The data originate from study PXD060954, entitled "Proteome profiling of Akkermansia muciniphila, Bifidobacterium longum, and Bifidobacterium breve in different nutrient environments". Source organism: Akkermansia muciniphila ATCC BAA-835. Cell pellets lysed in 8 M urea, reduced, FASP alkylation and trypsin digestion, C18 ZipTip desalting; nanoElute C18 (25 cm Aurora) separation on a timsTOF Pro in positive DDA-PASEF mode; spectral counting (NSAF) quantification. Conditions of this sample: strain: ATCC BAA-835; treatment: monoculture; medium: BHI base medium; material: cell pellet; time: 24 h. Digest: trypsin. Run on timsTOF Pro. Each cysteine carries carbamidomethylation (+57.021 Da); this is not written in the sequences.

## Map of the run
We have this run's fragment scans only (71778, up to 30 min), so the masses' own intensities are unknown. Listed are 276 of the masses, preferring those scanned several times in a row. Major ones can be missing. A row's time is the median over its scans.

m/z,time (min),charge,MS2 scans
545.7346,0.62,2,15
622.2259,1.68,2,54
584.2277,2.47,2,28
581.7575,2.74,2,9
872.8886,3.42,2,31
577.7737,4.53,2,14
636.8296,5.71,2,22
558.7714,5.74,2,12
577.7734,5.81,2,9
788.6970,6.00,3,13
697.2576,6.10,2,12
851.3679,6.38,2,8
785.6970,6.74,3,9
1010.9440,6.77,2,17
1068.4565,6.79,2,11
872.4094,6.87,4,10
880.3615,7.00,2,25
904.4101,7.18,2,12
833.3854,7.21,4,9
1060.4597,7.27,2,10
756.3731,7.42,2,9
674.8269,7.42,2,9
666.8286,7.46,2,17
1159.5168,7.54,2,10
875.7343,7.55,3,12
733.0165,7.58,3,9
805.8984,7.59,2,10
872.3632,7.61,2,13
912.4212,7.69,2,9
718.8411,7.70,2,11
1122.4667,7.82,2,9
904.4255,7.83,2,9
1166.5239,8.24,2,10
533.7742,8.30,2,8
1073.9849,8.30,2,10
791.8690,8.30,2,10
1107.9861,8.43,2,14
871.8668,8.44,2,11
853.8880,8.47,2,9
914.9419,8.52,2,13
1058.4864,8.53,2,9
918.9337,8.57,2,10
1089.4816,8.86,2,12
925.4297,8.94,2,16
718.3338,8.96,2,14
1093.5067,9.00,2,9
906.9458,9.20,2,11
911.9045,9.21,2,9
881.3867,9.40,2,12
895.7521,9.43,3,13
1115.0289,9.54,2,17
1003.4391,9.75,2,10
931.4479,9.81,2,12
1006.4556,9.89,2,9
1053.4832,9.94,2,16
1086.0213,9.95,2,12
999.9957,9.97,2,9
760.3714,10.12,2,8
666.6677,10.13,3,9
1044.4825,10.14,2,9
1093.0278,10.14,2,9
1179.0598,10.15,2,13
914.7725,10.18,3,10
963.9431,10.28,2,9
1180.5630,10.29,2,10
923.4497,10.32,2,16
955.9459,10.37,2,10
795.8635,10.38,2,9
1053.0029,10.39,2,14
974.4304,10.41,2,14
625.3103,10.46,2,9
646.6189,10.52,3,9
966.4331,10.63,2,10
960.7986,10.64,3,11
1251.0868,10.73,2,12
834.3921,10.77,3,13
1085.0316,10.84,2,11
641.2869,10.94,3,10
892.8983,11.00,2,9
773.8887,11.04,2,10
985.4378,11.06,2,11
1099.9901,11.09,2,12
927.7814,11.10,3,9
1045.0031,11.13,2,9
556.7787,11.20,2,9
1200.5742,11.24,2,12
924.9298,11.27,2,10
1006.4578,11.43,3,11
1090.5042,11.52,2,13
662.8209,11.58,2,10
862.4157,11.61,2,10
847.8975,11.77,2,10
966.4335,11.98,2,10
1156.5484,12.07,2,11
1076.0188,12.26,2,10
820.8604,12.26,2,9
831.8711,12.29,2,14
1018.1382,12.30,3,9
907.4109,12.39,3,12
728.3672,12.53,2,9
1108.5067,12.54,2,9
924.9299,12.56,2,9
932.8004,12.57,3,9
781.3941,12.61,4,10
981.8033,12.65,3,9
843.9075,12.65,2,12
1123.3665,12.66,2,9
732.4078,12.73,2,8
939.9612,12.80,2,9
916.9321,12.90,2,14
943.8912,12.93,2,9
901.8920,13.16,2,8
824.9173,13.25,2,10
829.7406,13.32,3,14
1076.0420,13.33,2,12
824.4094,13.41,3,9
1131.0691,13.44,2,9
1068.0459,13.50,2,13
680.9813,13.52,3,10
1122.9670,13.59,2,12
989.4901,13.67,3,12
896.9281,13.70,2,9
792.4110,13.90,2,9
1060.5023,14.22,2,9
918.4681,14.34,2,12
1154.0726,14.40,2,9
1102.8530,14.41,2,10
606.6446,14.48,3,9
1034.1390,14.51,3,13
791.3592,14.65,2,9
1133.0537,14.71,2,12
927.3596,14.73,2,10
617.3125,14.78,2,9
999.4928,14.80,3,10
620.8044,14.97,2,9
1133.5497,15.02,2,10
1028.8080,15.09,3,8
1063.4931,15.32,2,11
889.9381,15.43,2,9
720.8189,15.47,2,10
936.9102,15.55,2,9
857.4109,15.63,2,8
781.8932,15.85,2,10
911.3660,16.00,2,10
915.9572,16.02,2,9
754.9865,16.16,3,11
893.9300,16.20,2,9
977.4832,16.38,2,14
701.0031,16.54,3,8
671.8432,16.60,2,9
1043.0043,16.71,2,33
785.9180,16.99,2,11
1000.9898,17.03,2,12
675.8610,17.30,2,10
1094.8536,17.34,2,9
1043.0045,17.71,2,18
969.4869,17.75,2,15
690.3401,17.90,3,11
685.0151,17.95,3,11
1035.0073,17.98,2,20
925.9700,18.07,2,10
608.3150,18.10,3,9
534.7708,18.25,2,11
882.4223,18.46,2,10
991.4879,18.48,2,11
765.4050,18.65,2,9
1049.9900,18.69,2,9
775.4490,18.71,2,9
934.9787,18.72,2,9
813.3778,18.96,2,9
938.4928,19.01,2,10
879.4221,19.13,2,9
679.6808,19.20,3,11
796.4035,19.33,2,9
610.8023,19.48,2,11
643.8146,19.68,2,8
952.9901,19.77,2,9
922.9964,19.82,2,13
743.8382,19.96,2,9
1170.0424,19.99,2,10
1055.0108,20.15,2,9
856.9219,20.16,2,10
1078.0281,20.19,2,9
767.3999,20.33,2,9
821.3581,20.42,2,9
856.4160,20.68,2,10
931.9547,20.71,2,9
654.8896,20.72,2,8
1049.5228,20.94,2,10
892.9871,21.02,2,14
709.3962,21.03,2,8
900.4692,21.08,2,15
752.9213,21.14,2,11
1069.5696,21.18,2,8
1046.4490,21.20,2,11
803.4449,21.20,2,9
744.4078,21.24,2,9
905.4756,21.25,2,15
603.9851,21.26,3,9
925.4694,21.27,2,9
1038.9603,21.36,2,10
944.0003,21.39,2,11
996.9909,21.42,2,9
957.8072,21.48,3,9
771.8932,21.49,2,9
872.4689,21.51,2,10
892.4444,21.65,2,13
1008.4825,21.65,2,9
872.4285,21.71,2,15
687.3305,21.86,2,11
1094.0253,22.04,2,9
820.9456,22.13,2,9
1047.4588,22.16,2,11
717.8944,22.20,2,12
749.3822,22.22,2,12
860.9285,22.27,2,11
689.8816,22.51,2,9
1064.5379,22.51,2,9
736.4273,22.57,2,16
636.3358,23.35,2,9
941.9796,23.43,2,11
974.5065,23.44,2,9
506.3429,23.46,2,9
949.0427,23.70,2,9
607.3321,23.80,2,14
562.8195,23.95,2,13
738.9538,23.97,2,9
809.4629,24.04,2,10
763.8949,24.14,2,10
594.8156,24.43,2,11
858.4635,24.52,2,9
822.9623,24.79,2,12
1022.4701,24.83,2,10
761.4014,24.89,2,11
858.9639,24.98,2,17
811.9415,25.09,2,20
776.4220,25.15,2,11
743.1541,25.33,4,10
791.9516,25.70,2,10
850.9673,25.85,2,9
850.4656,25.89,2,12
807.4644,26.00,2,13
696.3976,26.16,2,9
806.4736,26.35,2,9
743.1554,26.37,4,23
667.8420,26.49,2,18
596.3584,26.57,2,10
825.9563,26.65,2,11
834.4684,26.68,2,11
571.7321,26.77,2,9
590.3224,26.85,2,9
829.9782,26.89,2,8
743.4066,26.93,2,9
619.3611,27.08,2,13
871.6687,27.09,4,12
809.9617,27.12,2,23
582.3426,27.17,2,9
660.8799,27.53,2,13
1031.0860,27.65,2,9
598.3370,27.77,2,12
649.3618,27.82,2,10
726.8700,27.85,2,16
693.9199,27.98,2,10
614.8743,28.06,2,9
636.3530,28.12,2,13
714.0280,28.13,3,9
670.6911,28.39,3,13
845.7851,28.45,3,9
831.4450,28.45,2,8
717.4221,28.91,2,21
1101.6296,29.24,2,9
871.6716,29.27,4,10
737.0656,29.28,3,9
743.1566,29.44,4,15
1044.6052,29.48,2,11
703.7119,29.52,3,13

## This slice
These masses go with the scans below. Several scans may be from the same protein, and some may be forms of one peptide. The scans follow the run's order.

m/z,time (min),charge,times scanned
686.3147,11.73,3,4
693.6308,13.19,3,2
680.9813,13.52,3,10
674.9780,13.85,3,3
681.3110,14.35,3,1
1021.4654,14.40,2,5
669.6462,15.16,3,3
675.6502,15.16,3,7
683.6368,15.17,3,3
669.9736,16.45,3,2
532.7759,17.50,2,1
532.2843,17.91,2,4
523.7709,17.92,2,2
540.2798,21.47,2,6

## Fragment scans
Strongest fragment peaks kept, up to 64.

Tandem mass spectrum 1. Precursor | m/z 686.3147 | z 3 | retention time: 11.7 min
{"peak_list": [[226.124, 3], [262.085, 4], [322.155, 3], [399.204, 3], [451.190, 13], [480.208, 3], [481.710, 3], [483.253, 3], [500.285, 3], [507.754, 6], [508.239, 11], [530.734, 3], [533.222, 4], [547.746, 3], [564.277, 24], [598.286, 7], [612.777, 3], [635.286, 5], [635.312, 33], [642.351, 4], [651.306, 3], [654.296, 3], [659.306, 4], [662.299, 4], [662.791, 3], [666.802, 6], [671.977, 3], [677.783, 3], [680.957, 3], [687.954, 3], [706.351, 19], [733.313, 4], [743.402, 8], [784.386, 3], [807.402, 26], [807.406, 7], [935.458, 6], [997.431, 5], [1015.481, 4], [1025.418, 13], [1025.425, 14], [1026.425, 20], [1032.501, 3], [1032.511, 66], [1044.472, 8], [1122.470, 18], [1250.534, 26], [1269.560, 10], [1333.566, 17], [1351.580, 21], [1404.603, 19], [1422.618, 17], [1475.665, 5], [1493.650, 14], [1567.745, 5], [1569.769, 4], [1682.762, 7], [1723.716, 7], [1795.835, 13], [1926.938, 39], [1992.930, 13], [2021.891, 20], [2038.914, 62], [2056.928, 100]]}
Assignment: NM[+15.9949]IDKDEYPQTAAIEM[+15.9949]R
Estimated confidence: very strong, 99%
Could also be: -
Source protein: Glutamate decarboxylase (Amuc_0372, B2UN99)
Annotated peaks: 262.085 [b2] | 322.155 [y2] | 451.190 [y3] | 500.285 [y4-64] | 507.754 [y9-18^2] | 508.239 [y9-17^2] | 564.277 [y4] | 598.286 [y10^2] | 635.312 [y5] | 642.351 [y6-64] | 654.296 [y11-17^2] | 706.351 [y6] | 733.313 [b6] | 743.402 [y7-64] | 807.402 [y7] | 935.458 [y8] | 997.431 [a8] | 1015.481 [y9-17] | 1025.425 [b8] | 1032.511 [y9] | 1122.470 [b9] | 1250.534 [b10] | 1333.566 [b11-18] | 1351.580 [b11] | 1404.603 [b12-18] | 1422.618 [b12] | 1475.665 [b13-18] | 1493.650 [b13] | 1567.745 [y13] | 1682.762 [y14] | 1795.835 [y15] | 2056.928 [precursor]

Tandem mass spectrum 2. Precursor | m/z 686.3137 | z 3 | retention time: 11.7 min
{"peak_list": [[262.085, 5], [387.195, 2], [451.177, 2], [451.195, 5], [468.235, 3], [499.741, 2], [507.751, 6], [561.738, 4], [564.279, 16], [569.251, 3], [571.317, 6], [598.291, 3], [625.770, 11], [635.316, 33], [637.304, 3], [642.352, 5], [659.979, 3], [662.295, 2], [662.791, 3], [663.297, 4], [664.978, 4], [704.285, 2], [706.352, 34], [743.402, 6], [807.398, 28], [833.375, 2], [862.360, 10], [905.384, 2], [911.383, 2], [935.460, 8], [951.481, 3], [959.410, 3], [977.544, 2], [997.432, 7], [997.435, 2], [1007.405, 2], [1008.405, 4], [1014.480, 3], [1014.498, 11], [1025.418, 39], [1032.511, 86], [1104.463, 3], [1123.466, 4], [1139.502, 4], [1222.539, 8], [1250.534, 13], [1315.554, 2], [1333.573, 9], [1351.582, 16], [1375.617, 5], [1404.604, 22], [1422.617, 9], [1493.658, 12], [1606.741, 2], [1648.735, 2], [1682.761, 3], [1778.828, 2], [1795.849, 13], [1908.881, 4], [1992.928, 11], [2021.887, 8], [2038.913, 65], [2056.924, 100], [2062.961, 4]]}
The same precursor as scan 1 and at about the same time. The peaks in common include scan 1's y5, y6, y7, y8, y9, y10^2, y14 and y15.
Assignment: NM[+15.9949]IDKDEYPQTAAIEM[+15.9949]R
Estimated confidence: very strong, 99%
Could also be: -
Source protein: Glutamate decarboxylase (Amuc_0372, B2UN99)
Annotated peaks: 262.085 [b2] | 387.195 [y3-64] | 451.195 [y3] | 468.235 [y8^2] | 507.751 [y9-18^2] | 561.738 [b9^2] | 564.279 [y4] | 571.317 [y5-64] | 598.291 [y10^2] | 625.770 [b10^2] | 635.316 [y5] | 642.352 [y6-64] | 664.978 [precursor-64^3] | 706.352 [y6] | 743.402 [y7-64] | 807.398 [y7] | 833.375 [y14-17^2] | 862.360 [b7] | 935.460 [y8] | 997.432 [a8] | 1007.405 [b8-18] | 1008.405 [b8-17] | 1014.498 [y9-18] | 1025.418 [b8] | 1032.511 [y9] | 1104.463 [b9-18] | 1222.539 [a10] | 1250.534 [b10] | 1333.573 [b11-18] | 1351.582 [b11] | 1404.604 [b12-18] | 1422.617 [b12] | 1493.658 [b13] | 1606.741 [b14] | 1682.761 [y14] | 1778.828 [y15-17] | 1795.849 [y15] | 2056.924 [precursor]

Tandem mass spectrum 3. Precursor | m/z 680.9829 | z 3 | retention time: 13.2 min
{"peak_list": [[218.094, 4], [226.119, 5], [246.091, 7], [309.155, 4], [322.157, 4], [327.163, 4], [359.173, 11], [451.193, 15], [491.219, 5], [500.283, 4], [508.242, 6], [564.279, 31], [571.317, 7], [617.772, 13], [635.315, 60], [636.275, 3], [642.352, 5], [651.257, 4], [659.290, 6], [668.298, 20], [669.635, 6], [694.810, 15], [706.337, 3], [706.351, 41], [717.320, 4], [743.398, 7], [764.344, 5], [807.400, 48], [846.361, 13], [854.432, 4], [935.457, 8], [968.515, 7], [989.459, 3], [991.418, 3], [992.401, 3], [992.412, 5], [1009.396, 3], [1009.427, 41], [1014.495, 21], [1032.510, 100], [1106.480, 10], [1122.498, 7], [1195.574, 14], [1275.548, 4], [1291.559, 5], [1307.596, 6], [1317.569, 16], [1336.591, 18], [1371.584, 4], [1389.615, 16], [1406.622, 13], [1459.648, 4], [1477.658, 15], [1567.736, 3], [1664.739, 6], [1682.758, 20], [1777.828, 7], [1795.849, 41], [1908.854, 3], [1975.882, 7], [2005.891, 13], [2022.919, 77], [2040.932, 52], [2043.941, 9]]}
Relative to scan 2, the neutral mass is about 15.99 Da lighter. Recurring here: that scan's y4, y5, y6, y7, y8, y9, y14 and y15. Shifted by that mass, divided by the ion's charge: that scan's b2 to 246.091, b7 to 846.361, b8 to 1009.427, b10^2 to 617.772, b12 to 1406.622.
Assignment: NMIDKDEYPQTAAIEM[+15.9949]R
Estimated confidence: very strong, 99%
Could also be: -
Source protein: Glutamate decarboxylase (Amuc_0372, B2UN99)
Annotated peaks: 218.094 [a2] | 226.119 [PQ internal] | 246.091 [b2] | 309.155 [y5-18^2] | 322.157 [y2] | 327.163 [PQT internal] | 359.173 [b3] | 451.193 [y3] | 500.283 [y4-64] | 508.242 [y9-17^2] | 564.279 [y4] | 571.317 [y5-64] | 617.772 [b10^2] | 635.315 [y5] | 642.352 [y6-64] | 659.290 [b11-18^2] | 668.298 [b11^2] | 694.810 [b12-18^2] | 706.351 [y6] | 717.320 [b6] | 743.398 [y7-64] | 807.400 [y7] | 846.361 [b7] | 935.457 [y8] | 968.515 [y9-64] | 991.418 [b8-18] | 992.401 [b8-17] | 1009.427 [b8] | 1014.495 [y9-18] | 1032.510 [y9] | 1106.480 [b9] | 1195.574 [y10] | 1307.596 [y11-17] | 1317.569 [b11-18] | 1406.622 [b12] | 1459.648 [b13-18] | 1477.658 [b13] | 1567.736 [y13] | 1664.739 [y14-18] | 1682.758 [y14] | 1777.828 [y15-18] | 1795.849 [y15] | 2040.932 [precursor]

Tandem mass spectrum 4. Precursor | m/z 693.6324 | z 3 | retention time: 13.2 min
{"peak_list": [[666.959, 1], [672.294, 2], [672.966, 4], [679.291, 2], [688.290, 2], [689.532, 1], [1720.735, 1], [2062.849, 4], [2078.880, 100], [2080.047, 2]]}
Assignment: not identified

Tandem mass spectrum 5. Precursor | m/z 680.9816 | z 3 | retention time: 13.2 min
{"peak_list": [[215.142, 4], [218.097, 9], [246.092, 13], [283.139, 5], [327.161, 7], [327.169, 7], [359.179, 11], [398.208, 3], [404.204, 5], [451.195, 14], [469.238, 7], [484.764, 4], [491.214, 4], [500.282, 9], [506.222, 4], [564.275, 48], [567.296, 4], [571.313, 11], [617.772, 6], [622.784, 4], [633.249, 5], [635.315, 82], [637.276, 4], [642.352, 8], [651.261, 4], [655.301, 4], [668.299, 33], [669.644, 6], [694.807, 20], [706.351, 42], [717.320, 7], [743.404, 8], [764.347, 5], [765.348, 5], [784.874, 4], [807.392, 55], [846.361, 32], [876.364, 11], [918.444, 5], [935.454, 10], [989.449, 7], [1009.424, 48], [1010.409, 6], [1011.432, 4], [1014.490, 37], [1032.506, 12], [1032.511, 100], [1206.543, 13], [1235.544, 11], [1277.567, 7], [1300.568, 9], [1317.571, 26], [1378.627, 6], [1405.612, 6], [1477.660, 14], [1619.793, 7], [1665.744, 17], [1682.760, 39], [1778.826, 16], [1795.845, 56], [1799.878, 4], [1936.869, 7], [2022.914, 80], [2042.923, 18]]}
The same precursor as scan 3 and at about the same time. Recurring here: that scan's y4, y5, y6, y7, y8, y9, y14 and y15.
Assignment: NMIDKDEYPQTAAIEM[+15.9949]R
Estimated confidence: very strong, 99%
Could also be: -
Source protein: Glutamate decarboxylase (Amuc_0372, B2UN99)
Annotated peaks: 218.097 [a2] | 246.092 [b2] | 404.204 [y7^2] | 451.195 [y3] | 469.238 [PQTAA internal] | 500.282 [y4-64] | 564.275 [y4] | 571.313 [y5-64] | 617.772 [b10^2] | 635.315 [y5] | 642.352 [y6-64] | 668.299 [b11^2] | 694.807 [b12-18^2] | 706.351 [y6] | 717.320 [b6] | 743.404 [y7-64] | 807.392 [y7] | 846.361 [b7] | 935.454 [y8] | 1009.424 [b8] | 1014.490 [y9-18] | 1032.511 [y9] | 1317.571 [b11-18] | 1477.660 [b13] | 1665.744 [y14-17] | 1682.760 [y14] | 1778.826 [y15-17] | 1795.845 [y15]

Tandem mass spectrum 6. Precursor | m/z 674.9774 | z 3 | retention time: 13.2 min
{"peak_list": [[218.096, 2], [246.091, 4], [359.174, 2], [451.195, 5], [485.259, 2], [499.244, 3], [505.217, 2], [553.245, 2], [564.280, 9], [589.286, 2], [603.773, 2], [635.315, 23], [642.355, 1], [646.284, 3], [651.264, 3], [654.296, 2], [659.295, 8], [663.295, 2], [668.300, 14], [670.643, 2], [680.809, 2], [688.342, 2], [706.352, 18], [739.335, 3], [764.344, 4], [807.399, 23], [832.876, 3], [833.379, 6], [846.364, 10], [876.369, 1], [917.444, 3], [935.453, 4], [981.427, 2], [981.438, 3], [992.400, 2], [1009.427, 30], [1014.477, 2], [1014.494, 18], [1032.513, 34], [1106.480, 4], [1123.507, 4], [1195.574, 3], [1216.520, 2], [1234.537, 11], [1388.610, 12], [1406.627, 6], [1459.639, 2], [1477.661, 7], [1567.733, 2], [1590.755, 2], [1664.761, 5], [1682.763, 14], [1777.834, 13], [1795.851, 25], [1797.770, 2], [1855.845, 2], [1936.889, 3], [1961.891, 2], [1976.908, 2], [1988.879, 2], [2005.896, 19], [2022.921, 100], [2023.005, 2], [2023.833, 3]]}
Against scan 5, the neutral mass is about 18.01 Da lighter. Recurring here: that scan's b2, b7, b8, y3, y4, y5 and y6. Moved by the same mass, divided by the ion's charge: scan 5's b11^2 to 659.295, b13 to 1459.639, y8 to 917.444, y9 to 1014.494, y14 to 1664.761.
Assignment: NMIDKDEYPQT[-18.0106]AAIEM[+15.9949]R
Estimated confidence: moderate, 70%
Could also be: something else (very weak, 30%)
Source protein: Glutamate decarboxylase (Amuc_0372, B2UN99), if the peptide is right
Annotated peaks: 218.096 [a2] | 246.091 [b2] | 359.174 [b3] | 451.195 [y3] | 499.244 [y9-17^2] | 505.217 [b8^2] | 564.280 [y4] | 589.286 [y10^2] | 635.315 [y5] | 642.355 [y6-64] | 659.295 [b11^2] | 688.342 [y6-18] | 706.352 [y6] | 832.876 [y14^2] | 846.364 [b7] | 917.444 [y8] | 981.427 [a8] | 992.400 [b8-17] | 1009.427 [b8] | 1014.494 [y9] | 1106.480 [b9] | 1216.520 [b10-18] | 1234.537 [b10] | 1388.610 [b12] | 1459.639 [b13] | 1664.761 [y14] | 1777.834 [y15] | 2022.921 [precursor]

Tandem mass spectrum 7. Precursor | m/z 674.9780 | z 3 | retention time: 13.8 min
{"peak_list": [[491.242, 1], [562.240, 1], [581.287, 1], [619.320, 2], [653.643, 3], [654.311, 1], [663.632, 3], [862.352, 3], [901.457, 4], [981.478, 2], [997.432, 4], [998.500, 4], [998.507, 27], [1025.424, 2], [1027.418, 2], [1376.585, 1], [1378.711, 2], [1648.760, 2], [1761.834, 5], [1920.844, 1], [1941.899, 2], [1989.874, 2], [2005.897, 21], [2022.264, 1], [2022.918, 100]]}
Assignment: NM[+15.9949]IDKDEYPQT[-18.0106]AAIEMR
Estimated confidence: very weak, 35%
Could also be: something else (moderate, 65%)
Source protein: Glutamate decarboxylase (Amuc_0372, B2UN99), if the peptide is right
Annotated peaks: 491.242 [y9-17^2] | 581.287 [y10^2] | 619.320 [y5] | 653.643 [precursor-64^3] | 862.352 [b7] | 901.457 [y8] | 981.478 [y9-17] | 997.432 [a8] | 998.507 [y9] | 1025.424 [b8] | 1648.760 [y14] | 1761.834 [y15] | 2022.918 [precursor]

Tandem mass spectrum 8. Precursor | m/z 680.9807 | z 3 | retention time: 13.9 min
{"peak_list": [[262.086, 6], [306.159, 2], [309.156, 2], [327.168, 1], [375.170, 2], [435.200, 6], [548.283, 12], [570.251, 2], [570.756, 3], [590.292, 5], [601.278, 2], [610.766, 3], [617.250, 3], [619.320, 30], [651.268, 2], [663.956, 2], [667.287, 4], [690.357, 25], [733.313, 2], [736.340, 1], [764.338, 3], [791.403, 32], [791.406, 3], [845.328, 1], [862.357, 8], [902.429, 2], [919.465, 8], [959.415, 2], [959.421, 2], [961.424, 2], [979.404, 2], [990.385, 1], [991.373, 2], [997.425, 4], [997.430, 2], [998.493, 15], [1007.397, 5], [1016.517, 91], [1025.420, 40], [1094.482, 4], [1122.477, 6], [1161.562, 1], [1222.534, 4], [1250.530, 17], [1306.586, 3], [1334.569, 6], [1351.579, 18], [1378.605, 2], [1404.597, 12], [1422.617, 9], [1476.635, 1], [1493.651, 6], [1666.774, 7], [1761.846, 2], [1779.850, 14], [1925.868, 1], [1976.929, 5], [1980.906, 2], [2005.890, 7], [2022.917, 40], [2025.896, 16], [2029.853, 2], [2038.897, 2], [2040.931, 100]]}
Relative to scan 2, this peptide measures about 16.00 Da lighter. Recurring here: scan 2's b2, b7, b8, b10, b11, b12 and b13. Moved by the same mass: that scan's y3 to 435.200, y4 to 548.283, y5 to 619.320, y6 to 690.357, y7 to 791.406.
Assignment: NM[+15.9949]IDKDEYPQTAAIEMR
Estimated confidence: very strong, 99%
Could also be: -
Source protein: Glutamate decarboxylase (Amuc_0372, B2UN99)
Annotated peaks: 262.086 [b2] | 306.159 [y2] | 375.170 [b3] | 435.200 [y3] | 548.283 [y4] | 590.292 [y10^2] | 617.250 [b10-17^2] | 619.320 [y5] | 667.287 [b11-18^2] | 690.357 [y6] | 733.313 [b6] | 791.406 [y7] | 845.328 [b7-17] | 862.357 [b7] | 902.429 [y8-17] | 919.465 [y8] | 961.424 [b8-64] | 997.425 [a8] | 1016.517 [y9] | 1025.420 [b8] | 1094.482 [a9] | 1122.477 [b9] | 1161.562 [y10-18] | 1222.534 [a10] | 1250.530 [b10] | 1351.579 [b11] | 1404.597 [b12-18] | 1422.617 [b12] | 1476.635 [b13-17] | 1493.651 [b13] | 1666.774 [y14] | 1761.846 [y15-18] | 1779.850 [y15] | 2040.931 [precursor]

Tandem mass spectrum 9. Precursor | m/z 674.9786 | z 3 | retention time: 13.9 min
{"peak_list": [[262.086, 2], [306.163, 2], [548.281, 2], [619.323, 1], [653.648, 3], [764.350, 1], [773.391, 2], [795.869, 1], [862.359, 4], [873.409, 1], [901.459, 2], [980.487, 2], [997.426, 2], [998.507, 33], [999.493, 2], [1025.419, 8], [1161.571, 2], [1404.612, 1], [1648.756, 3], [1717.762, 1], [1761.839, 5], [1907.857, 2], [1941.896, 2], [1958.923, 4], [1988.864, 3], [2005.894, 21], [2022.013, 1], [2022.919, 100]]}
Relative to scan 8, this peptide measures about 18.01 Da lighter. Shared peaks include that scan's b2, b7, b8, y2, y4 and y5. Shifted by that mass: scan 8's b12 to 1404.612, y7 to 773.391, y8 to 901.459, y9 to 998.507, y14 to 1648.756.
Assignment: NM[+15.9949]IDKDEYPQT[-18.0106]AAIEMR
Estimated confidence: strong, 85%
Could also be: something else (very weak, 15%)
Source protein: Glutamate decarboxylase (Amuc_0372, B2UN99)
Annotated peaks: 262.086 [b2] | 306.163 [y2] | 548.281 [y4] | 619.323 [y5] | 653.648 [precursor-64^3] | 773.391 [y7] | 862.359 [b7] | 901.459 [y8] | 980.487 [y9-18] | 997.426 [a8] | 998.507 [y9] | 1025.419 [b8] | 1161.571 [y10] | 1404.612 [b12] | 1648.756 [y14] | 1717.762 [b15] | 1761.839 [y15] | 2022.919 [precursor]

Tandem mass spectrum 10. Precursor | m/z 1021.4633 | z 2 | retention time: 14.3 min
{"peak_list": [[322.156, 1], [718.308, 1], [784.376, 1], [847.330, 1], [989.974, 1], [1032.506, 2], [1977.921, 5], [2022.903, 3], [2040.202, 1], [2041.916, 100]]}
Against scan 3, this peptide measures about 0.99 Da heavier. Recurring here: scan 3's y2 and y9. Shifted by that mass: scan 3's b6 to 718.308.
Assignment: N[+0.9840]MIDKDEYPQTAAIEM[+15.9949]R
Estimated confidence: moderate, 80%
Could also be: something else (very weak, 20%)
Source protein: Glutamate decarboxylase (Amuc_0372, B2UN99), if the peptide is right
Annotated peaks: 322.156 [y2] | 718.308 [b6] | 784.376 [y13^2] | 1032.506 [y9] | 2041.916 [precursor]

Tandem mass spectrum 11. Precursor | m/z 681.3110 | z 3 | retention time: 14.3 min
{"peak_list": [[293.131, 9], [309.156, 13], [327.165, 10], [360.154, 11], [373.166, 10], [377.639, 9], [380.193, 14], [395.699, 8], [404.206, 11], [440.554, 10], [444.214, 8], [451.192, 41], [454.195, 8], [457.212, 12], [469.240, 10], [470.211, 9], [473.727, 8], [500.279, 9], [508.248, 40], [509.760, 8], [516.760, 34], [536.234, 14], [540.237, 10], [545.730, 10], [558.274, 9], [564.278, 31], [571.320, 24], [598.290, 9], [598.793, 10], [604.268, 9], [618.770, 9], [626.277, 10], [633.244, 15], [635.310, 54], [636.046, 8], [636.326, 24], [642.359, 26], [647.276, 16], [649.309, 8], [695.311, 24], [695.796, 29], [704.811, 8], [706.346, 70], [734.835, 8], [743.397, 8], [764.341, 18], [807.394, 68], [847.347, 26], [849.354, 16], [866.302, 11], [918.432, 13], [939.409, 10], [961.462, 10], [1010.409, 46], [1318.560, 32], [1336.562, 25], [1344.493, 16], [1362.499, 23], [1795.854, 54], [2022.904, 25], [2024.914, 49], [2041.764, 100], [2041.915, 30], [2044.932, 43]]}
Relative to scan 3, this peptide measures about 0.98 Da heavier. Shared peaks include scan 3's y3, y4, y5, y6, y7 and y15. Moved by the same mass: that scan's b3 to 360.154, b7 to 847.347, b8 to 1010.409.
Assignment: N[+0.9840]MIDKDEYPQTAAIEM[+15.9949]R
Estimated confidence: very strong, 98%
Could also be: -
Source protein: Glutamate decarboxylase (Amuc_0372, B2UN99)
Annotated peaks: 309.156 [y5-18^2] | 327.165 [PQT internal] | 360.154 [b3] | 395.699 [y7-17^2] | 404.206 [y7^2] | 451.192 [y3] | 469.240 [PQTAA internal] | 500.279 [y4-64] | 508.248 [y9-17^2] | 516.760 [y9^2] | 536.234 [KDEY internal] | 545.730 [b9-17^2] | 564.278 [y4] | 571.320 [y5-64] | 598.290 [y10^2] | 598.793 [y10^2 M+1] | 635.310 [y5] | 695.311 [b12-18^2] | 695.796 [b12-17^2] | 706.346 [y6] | 743.397 [y7-64] | 807.394 [y7] | 847.347 [b7] | 918.432 [y8-17] | 1010.409 [b8] | 1318.560 [b11-18] | 1336.562 [b11] | 1795.854 [y15] | 2041.915 [precursor]

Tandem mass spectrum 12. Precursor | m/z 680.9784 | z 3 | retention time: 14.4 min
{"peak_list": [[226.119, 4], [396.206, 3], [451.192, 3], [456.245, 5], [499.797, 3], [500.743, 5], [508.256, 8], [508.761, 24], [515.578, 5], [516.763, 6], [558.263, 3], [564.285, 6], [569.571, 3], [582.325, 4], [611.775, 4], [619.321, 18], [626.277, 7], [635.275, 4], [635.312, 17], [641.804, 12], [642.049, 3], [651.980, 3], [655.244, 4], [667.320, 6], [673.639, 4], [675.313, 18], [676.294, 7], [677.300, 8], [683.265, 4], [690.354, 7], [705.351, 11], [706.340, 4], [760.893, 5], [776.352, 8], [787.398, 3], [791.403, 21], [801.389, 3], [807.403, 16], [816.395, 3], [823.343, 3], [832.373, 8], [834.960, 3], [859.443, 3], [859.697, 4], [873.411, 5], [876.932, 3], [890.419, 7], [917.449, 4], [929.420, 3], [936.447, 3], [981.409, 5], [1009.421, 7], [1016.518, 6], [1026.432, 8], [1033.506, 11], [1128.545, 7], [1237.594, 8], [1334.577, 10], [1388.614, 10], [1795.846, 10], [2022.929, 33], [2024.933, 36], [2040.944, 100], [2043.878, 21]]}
Same precursor as scan 5. Shared peaks include scan 5's b8, y3, y4, y5, y7 and y15.
Assignment: NMIDKDEYPQTAAIEM[+15.9949]R
Estimated confidence: weak, 55%
Could also be: NM[+15.9949]IDKDEYPQTAAIEMR (very weak, 35%)
Source protein: Glutamate decarboxylase (Amuc_0372, B2UN99)
Annotated peaks (first sequence): 451.192 [y3] | 508.256 [y9-17^2] | 516.763 [y9^2] | 564.285 [y4] | 635.312 [y5] | 675.313 [precursor-17^3] | 807.403 [y7] | 917.449 [y8-18] | 1009.421 [b8] | 1388.614 [b12-18] | 1795.846 [y15]

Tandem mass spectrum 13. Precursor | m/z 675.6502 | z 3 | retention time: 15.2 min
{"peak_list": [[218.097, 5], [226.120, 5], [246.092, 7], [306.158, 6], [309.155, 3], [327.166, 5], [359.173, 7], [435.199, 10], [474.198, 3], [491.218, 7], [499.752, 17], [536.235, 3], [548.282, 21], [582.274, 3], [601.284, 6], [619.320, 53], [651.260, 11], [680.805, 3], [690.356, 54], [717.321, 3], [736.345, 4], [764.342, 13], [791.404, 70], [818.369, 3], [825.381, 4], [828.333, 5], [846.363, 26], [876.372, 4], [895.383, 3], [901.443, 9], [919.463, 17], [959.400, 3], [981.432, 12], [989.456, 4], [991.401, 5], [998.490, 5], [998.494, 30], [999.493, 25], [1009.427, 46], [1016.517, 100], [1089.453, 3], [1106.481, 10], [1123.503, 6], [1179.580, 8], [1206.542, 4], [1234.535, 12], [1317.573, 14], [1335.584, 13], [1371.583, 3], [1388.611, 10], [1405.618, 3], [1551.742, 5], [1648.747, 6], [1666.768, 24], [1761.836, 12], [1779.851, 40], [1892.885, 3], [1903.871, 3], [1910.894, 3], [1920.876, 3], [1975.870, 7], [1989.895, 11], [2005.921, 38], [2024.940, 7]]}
Relative to scan 8, this peptide measures about 15.99 Da lighter. The peaks in common include scan 8's y4, y5, y6, y7, y8, y9, y14 and y15. Moved by the same mass: that scan's b2 to 246.092, b3 to 359.173, b6 to 717.321, b7 to 846.363, b8 to 1009.427.
Assignment: NMIDKDEYPQTAAIEMR
Estimated confidence: very strong, 99%
Could also be: -
Source protein: Glutamate decarboxylase (Amuc_0372, B2UN99)
Annotated peaks: 218.097 [a2] | 226.120 [PQ internal] | 246.092 [b2] | 306.158 [y2] | 309.155 [PQT-18 internal] | 327.166 [PQT internal] | 359.173 [b3] | 435.199 [y3] | 474.198 [b4] | 499.752 [y9-18^2] | 536.235 [KDEY internal] | 548.282 [y4] | 619.320 [y5] | 690.356 [y6] | 717.321 [b6] | 791.404 [y7] | 818.369 [a7] | 825.381 [y14-17^2] | 846.363 [b7] | 919.463 [y8] | 981.432 [a8] | 999.493 [y9-17] | 1009.427 [b8] | 1016.517 [y9] | 1089.453 [b9-17] | 1106.481 [b9] | 1179.580 [y10] | 1206.542 [a10] | 1234.535 [b10] | 1317.573 [b11-18] | 1335.584 [b11] | 1388.611 [b12-18] | 1551.742 [y13] | 1648.747 [y14-18] | 1666.768 [y14] | 1761.836 [y15-18] | 1779.851 [y15] | 1892.885 [y16-18] | 1910.894 [y16] | 2024.940 [precursor]

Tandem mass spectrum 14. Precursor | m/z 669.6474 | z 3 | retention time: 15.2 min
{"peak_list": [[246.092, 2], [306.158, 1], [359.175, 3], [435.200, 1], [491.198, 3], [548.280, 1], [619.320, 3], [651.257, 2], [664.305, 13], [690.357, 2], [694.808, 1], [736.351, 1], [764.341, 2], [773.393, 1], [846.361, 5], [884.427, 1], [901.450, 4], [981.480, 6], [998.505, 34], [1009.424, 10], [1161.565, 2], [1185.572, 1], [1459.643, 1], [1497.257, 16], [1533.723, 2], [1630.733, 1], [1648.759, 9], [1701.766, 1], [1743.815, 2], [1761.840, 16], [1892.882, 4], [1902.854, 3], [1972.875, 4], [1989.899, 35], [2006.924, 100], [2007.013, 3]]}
Relative to scan 9, this peptide measures about 15.99 Da lighter. Recurring here: that scan's y4, y5, y7, y8, y9, y10, y14 and y15. Shifted by that mass: scan 9's b2 to 246.092, b7 to 846.361, b8 to 1009.424, b15 to 1701.766.
Assignment: NMIDKDEYPQT[-18.0106]AAIEMR
Estimated confidence: strong, 90%
Could also be: -
Source protein: Glutamate decarboxylase (Amuc_0372, B2UN99)
Annotated peaks: 246.092 [b2] | 306.158 [y2] | 359.175 [b3] | 435.200 [y3] | 548.280 [y4] | 619.320 [y5] | 690.357 [y6] | 694.808 [b12^2] | 773.393 [y7] | 846.361 [b7] | 884.427 [y8-17] | 901.450 [y8] | 981.480 [y9-17] | 998.505 [y9] | 1009.424 [b8] | 1161.565 [y10] | 1459.643 [b13] | 1533.723 [y13] | 1630.733 [y14-18] | 1648.759 [y14] | 1701.766 [b15] | 1743.815 [y15-18] | 1761.840 [y15] | 1892.882 [y16] | 2006.924 [precursor]

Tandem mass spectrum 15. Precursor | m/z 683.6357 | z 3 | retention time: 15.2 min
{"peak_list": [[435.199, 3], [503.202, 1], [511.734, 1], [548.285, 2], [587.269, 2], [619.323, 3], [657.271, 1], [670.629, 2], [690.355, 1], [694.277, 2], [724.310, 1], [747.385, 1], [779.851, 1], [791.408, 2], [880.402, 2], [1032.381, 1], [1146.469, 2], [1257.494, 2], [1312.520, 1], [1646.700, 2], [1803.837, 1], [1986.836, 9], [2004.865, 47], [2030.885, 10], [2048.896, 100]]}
Assignment: NMIDKDEYPQTAAIEMR + an aluminium ion in place of three protons (+23.958 Da) (site open)
Estimated confidence: weak, 40%
Could also be: something else (weak, 60%)
Source protein: Glutamate decarboxylase (Amuc_0372, B2UN99), if the peptide is right
Annotated peaks: 435.199 [y3] | 548.285 [y4] | 619.323 [y5] | 690.355 [y6] | 724.310 [y12^2] | 779.851 [y13-17^2] | 791.408 [y7] | 1803.837 [y15] | 2048.896 [precursor]

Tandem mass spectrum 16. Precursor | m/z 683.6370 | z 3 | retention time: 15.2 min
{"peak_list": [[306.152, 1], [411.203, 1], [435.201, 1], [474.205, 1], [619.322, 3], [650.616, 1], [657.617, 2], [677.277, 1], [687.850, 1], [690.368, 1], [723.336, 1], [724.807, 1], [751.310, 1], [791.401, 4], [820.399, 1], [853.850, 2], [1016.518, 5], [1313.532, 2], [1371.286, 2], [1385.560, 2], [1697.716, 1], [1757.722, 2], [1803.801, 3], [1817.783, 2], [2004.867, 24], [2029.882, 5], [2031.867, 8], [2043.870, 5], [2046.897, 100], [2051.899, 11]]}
Assignment: NMIDKDEYPQTAAIEMR plus an aluminium ion in place of three protons (+23.958 Da), site not determined
Estimated confidence: weak, 40%
Could also be: something else (weak, 60%)
Source protein: Glutamate decarboxylase (Amuc_0372, B2UN99), if the peptide is right
Annotated peaks: 435.201 [y3] | 474.205 [b4] | 619.322 [y5] | 690.368 [y6] | 751.310 [b13^2] | 791.401 [y7] | 1016.518 [y9] | 1803.801 [y15]

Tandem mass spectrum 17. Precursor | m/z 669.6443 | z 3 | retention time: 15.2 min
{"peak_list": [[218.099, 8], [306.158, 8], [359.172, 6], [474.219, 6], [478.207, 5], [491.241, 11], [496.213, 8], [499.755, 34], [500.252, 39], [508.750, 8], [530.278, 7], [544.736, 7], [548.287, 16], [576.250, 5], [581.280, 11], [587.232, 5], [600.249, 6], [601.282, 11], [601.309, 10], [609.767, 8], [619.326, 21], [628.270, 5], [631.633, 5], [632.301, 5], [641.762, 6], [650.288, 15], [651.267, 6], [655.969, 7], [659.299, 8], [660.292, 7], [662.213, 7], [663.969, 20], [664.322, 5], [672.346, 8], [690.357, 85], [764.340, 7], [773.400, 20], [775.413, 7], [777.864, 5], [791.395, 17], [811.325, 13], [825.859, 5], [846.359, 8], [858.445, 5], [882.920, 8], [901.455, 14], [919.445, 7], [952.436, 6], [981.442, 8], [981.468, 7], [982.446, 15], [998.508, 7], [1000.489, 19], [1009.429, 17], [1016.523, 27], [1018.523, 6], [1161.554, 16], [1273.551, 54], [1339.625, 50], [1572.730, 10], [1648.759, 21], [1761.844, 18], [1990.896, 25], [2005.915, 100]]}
Same precursor as scan 14 and at about the same time. Shared peaks include that scan's y5, y6, y7, y8, y9, y10, y14 and y15.
Assignment: NMIDKDEYPQT[-18.0106]AAIEMR
Estimated confidence: moderate, 80%
Could also be: something else (very weak, 20%)
Source protein: Glutamate decarboxylase (Amuc_0372, B2UN99), if the peptide is right
Annotated peaks: 218.099 [a2] | 306.158 [y2] | 359.172 [b3] | 491.241 [y9-17^2] | 496.213 [b8-18^2] | 499.755 [y9^2] | 530.278 [y4-18] | 544.736 [b9-18^2] | 548.287 [y4] | 581.280 [y10^2] | 601.309 [y5-18] | 619.326 [y5] | 631.633 [y16^3] | 650.288 [b11-18^2] | 659.299 [b11^2] | 663.969 [precursor-17^3] | 672.346 [y6-18] | 690.357 [y6] | 773.400 [y7] | 777.864 [b14-18^2] | 846.359 [b7] | 901.455 [y8] | 981.468 [y9-17] | 998.508 [y9] | 1009.429 [b8] | 1161.554 [y10] | 1572.730 [b14] | 1648.759 [y14] | 1761.844 [y15]

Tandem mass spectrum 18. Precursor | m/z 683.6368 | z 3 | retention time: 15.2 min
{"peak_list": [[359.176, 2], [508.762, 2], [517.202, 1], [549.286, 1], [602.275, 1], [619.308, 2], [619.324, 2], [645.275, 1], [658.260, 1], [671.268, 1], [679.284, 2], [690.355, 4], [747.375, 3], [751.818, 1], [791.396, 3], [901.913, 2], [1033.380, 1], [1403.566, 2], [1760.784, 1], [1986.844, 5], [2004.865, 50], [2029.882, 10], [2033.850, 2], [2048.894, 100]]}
Assignment: NMIDKDEYPQTAAIEMR, carrying an aluminium ion in place of three protons (+23.958 Da) at an undetermined site
Estimated confidence: weak, 40%
Could also be: something else (weak, 60%)
Source protein: Glutamate decarboxylase (Amuc_0372, B2UN99), if the peptide is right
Annotated peaks: 359.176 [b3] | 508.762 [y9^2] | 517.202 [b8^2] | 619.324 [y5] | 671.268 [b11-18^2] | 690.355 [y6] | 791.396 [y7] | 1033.380 [b8] | 2048.894 [precursor]

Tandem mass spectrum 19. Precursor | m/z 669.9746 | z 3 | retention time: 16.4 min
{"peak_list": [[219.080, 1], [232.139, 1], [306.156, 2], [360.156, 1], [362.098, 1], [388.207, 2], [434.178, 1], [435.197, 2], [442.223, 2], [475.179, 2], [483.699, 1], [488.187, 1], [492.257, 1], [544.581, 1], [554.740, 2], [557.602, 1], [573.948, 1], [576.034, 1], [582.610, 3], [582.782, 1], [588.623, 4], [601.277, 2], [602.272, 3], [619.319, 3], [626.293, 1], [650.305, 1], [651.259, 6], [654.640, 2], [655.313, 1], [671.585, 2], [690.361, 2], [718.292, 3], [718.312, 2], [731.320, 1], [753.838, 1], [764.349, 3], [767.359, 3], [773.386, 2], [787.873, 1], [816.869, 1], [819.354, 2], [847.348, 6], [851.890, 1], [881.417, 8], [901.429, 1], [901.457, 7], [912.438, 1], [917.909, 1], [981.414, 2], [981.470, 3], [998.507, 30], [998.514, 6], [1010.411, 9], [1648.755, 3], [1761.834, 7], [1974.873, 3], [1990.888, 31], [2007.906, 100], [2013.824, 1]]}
Assignment: N[-17.0265]MIDKDEYPQTAAIEMR
Estimated confidence: very weak, 35%
Could also be: something else (moderate, 65%)
Source protein: Glutamate decarboxylase (Amuc_0372, B2UN99), if the peptide is right
Annotated peaks: 306.156 [y2] | 360.156 [MID internal] | 435.197 [y3] | 488.187 [b8-17^2] | 619.319 [y5] | 651.259 [b11-17^2] | 690.361 [y6] | 767.359 [y13-18^2] | 773.386 [y7-18] | 851.890 [b15^2] | 881.417 [y15-18^2] | 901.457 [y8-18] | 998.507 [y9-18] | 1648.755 [y14-18] | 1761.834 [y15-18] | 2007.906 [precursor]

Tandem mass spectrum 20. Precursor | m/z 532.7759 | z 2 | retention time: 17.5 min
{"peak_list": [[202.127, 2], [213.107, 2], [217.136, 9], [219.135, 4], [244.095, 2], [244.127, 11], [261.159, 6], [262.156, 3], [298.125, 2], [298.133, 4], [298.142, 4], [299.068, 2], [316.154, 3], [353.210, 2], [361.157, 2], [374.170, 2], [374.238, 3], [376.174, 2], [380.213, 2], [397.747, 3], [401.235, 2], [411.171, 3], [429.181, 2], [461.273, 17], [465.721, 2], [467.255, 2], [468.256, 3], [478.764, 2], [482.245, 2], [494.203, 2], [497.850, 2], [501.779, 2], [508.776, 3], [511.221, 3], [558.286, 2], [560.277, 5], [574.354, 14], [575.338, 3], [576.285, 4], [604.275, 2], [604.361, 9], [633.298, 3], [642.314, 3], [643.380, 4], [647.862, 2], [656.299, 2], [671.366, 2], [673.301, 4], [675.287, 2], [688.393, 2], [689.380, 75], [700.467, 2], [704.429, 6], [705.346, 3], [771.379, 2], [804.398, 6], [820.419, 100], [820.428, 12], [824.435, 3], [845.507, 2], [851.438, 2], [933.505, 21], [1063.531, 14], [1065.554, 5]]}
Assignment: MLMN[+0.9840]LSINK
Estimated confidence: weak, 50%
Could also be: MLMN[+0.9840]ISINK (weak, 50%)
Source protein: Glutamate decarboxylase (Amuc_0372, B2UN99)
Annotated peaks (first sequence): 217.136 [a2] | 244.127 [y2-17] | 261.159 [y2] | 374.238 [y3] | 376.174 [b3] | 461.273 [y4] | 467.255 [y8^2] | 574.354 [y5] | 576.285 [a5] | 604.275 [b5] | 671.366 [y6-18] | 673.301 [b6-18] | 689.380 [y6] | 804.398 [b7] | 820.419 [y7] | 933.505 [y8]

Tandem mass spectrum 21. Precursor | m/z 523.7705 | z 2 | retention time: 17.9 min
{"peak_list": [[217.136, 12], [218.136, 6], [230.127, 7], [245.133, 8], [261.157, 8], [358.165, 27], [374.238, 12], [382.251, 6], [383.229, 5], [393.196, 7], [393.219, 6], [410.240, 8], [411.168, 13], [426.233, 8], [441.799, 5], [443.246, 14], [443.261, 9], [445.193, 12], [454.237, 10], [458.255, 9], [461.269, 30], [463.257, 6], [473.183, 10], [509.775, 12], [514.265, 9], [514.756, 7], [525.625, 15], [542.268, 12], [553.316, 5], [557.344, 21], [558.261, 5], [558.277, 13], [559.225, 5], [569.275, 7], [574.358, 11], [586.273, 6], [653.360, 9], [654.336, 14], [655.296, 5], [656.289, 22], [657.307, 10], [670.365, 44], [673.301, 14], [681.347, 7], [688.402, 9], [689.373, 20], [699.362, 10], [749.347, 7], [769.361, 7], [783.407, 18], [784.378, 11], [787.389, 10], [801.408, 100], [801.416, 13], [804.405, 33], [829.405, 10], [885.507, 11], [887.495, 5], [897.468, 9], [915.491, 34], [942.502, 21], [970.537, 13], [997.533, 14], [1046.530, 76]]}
Assignment: MLMN[-17.0265]LSINK
Estimated confidence: very weak, 35%
Could also be: MLMN[-17.0265]ISINK (very weak, 35%); something else (very weak, 30%)
Source protein: Glutamate decarboxylase (Amuc_0372, B2UN99), if the peptide is right
Annotated peaks (first sequence): 217.136 [a2] | 245.133 [b2] | 261.157 [y2] | 358.165 [b3-18] | 374.238 [y3] | 393.196 [y7-17^2] | 443.261 [y4-18] | 445.193 [a4] | 458.255 [y8^2] | 461.269 [y4] | 473.183 [b4] | 558.277 [a5] | 574.358 [y5] | 586.273 [b5] | 653.360 [y6-18] | 654.336 [y6-17] | 655.296 [b6-18] | 656.289 [b6-17] | 673.301 [b6] | 769.361 [b7-17] | 915.491 [y8] | 1046.530 [precursor]

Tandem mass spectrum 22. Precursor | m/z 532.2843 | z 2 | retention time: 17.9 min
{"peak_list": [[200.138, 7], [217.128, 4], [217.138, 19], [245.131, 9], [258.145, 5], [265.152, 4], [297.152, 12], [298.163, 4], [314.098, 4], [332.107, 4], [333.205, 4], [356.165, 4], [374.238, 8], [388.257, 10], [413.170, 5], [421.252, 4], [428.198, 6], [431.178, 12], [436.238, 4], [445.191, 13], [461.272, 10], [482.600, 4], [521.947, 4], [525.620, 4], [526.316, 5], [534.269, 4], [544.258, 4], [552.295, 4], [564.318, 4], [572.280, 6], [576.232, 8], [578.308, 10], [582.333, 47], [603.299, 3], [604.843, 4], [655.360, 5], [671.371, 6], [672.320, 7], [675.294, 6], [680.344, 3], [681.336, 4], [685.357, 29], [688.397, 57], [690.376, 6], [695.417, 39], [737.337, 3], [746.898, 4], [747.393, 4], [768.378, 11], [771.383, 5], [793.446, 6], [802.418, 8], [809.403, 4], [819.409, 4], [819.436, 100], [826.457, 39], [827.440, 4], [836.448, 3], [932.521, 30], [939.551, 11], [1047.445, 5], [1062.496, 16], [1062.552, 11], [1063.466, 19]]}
Assignment: MLMNLSINK
Estimated confidence: weak, 50%
Could also be: MLMNISINK (weak, 50%)
Source protein: Glutamate decarboxylase (Amuc_0372, B2UN99)
Annotated peaks (first sequence): 217.138 [a2] | 245.131 [b2] | 374.238 [y3] | 461.272 [y4] | 603.299 [b5] | 671.371 [y6-17] | 672.320 [b6-18] | 688.397 [y6] | 802.418 [y7-17] | 819.436 [y7] | 932.521 [y8]
Further peaks fit a co-eluting peptide: NLVDSEIMIGHLQK [z=3] - 388.257 [y3] | 582.333 [y5] | 695.417 [y6] | 771.383 [b7] | 826.457 [y7]

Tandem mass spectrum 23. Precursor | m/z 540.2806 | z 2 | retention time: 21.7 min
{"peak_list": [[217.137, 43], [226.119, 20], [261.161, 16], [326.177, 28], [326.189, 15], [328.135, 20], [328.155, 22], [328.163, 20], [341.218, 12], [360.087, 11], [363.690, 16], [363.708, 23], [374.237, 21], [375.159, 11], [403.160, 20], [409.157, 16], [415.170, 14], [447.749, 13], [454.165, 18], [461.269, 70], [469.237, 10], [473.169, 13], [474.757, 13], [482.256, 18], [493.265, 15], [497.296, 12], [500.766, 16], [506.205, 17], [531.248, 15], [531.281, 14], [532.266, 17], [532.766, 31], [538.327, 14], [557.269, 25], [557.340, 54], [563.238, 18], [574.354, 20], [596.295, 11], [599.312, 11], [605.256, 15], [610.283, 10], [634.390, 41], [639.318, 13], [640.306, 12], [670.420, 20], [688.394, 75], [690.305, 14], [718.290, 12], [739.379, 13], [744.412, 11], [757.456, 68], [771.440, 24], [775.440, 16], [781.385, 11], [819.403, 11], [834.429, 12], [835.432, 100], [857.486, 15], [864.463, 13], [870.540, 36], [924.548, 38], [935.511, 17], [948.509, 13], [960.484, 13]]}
Assignment: MLM[+15.9949]NLSINK
Estimated confidence: weak, 50%
Could also be: MLM[+15.9949]NISINK (weak, 50%)
Source protein: Glutamate decarboxylase (Amuc_0372, B2UN99)
Annotated peaks (first sequence): 217.137 [a2] | 374.237 [y3] | 461.269 [y4] | 474.757 [y8^2] | 506.205 [b4] | 531.281 [precursor-18^2] | 574.354 [y5] | 688.394 [y6] | 819.403 [b7] | 835.432 [y7] | 948.509 [y8]

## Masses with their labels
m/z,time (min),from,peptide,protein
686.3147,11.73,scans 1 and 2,NM[+15.9949]IDKDEYPQTAAIEM[+15.9949]R,Glutamate decarboxylase (B2UN99)
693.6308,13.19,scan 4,unlabelled,-
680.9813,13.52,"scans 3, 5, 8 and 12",NMIDKDEYPQTAAIEM[+15.9949]R,Glutamate decarboxylase (B2UN99)
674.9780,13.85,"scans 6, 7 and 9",NM[+15.9949]IDKDEYPQT[-18.0106]AAIEMR,Glutamate decarboxylase (B2UN99)
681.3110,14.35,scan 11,N[+0.9840]MIDKDEYPQTAAIEM[+15.9949]R,Glutamate decarboxylase (B2UN99)
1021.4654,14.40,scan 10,N[+0.9840]MIDKDEYPQTAAIEM[+15.9949]R (uncertain),"Glutamate decarboxylase (B2UN99), if the peptide is right"
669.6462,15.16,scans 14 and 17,NMIDKDEYPQT[-18.0106]AAIEMR,Glutamate decarboxylase (B2UN99)
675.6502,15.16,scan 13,NMIDKDEYPQTAAIEMR,Glutamate decarboxylase (B2UN99)
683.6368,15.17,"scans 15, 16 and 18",NMIDKDEYPQTAAIEMR with an aluminium ion in place of three protons (+23.958 Da); the site is not settled (only a guess),"Glutamate decarboxylase (B2UN99), if the peptide is right"
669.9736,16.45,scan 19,N[-17.0265]MIDKDEYPQTAAIEMR (only a guess),"Glutamate decarboxylase (B2UN99), if the peptide is right"
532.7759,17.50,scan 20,MLMN[+0.9840]LSINK (I or L uncertain),Glutamate decarboxylase (B2UN99)
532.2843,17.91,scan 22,MLMNLSINK (I or L uncertain),Glutamate decarboxylase (B2UN99)
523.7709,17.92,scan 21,MLMN[-17.0265]LSINK (only a guess),"Glutamate decarboxylase (B2UN99), if the peptide is right"
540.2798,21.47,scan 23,MLM[+15.9949]NLSINK (I or L uncertain),Glutamate decarboxylase (B2UN99)

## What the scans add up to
- Scans 1, 2, 3, 5, 8, 9, 11, 12, 13, 14, 20, 22 and 23: 2 peptides of Glutamate decarboxylase (Amuc_0372, B2UN99). These scans cover residues 74-99 of its 466 residues. Scans 6, 7, 10, 15, 16, 17, 18, 19 and 21 may belong here too.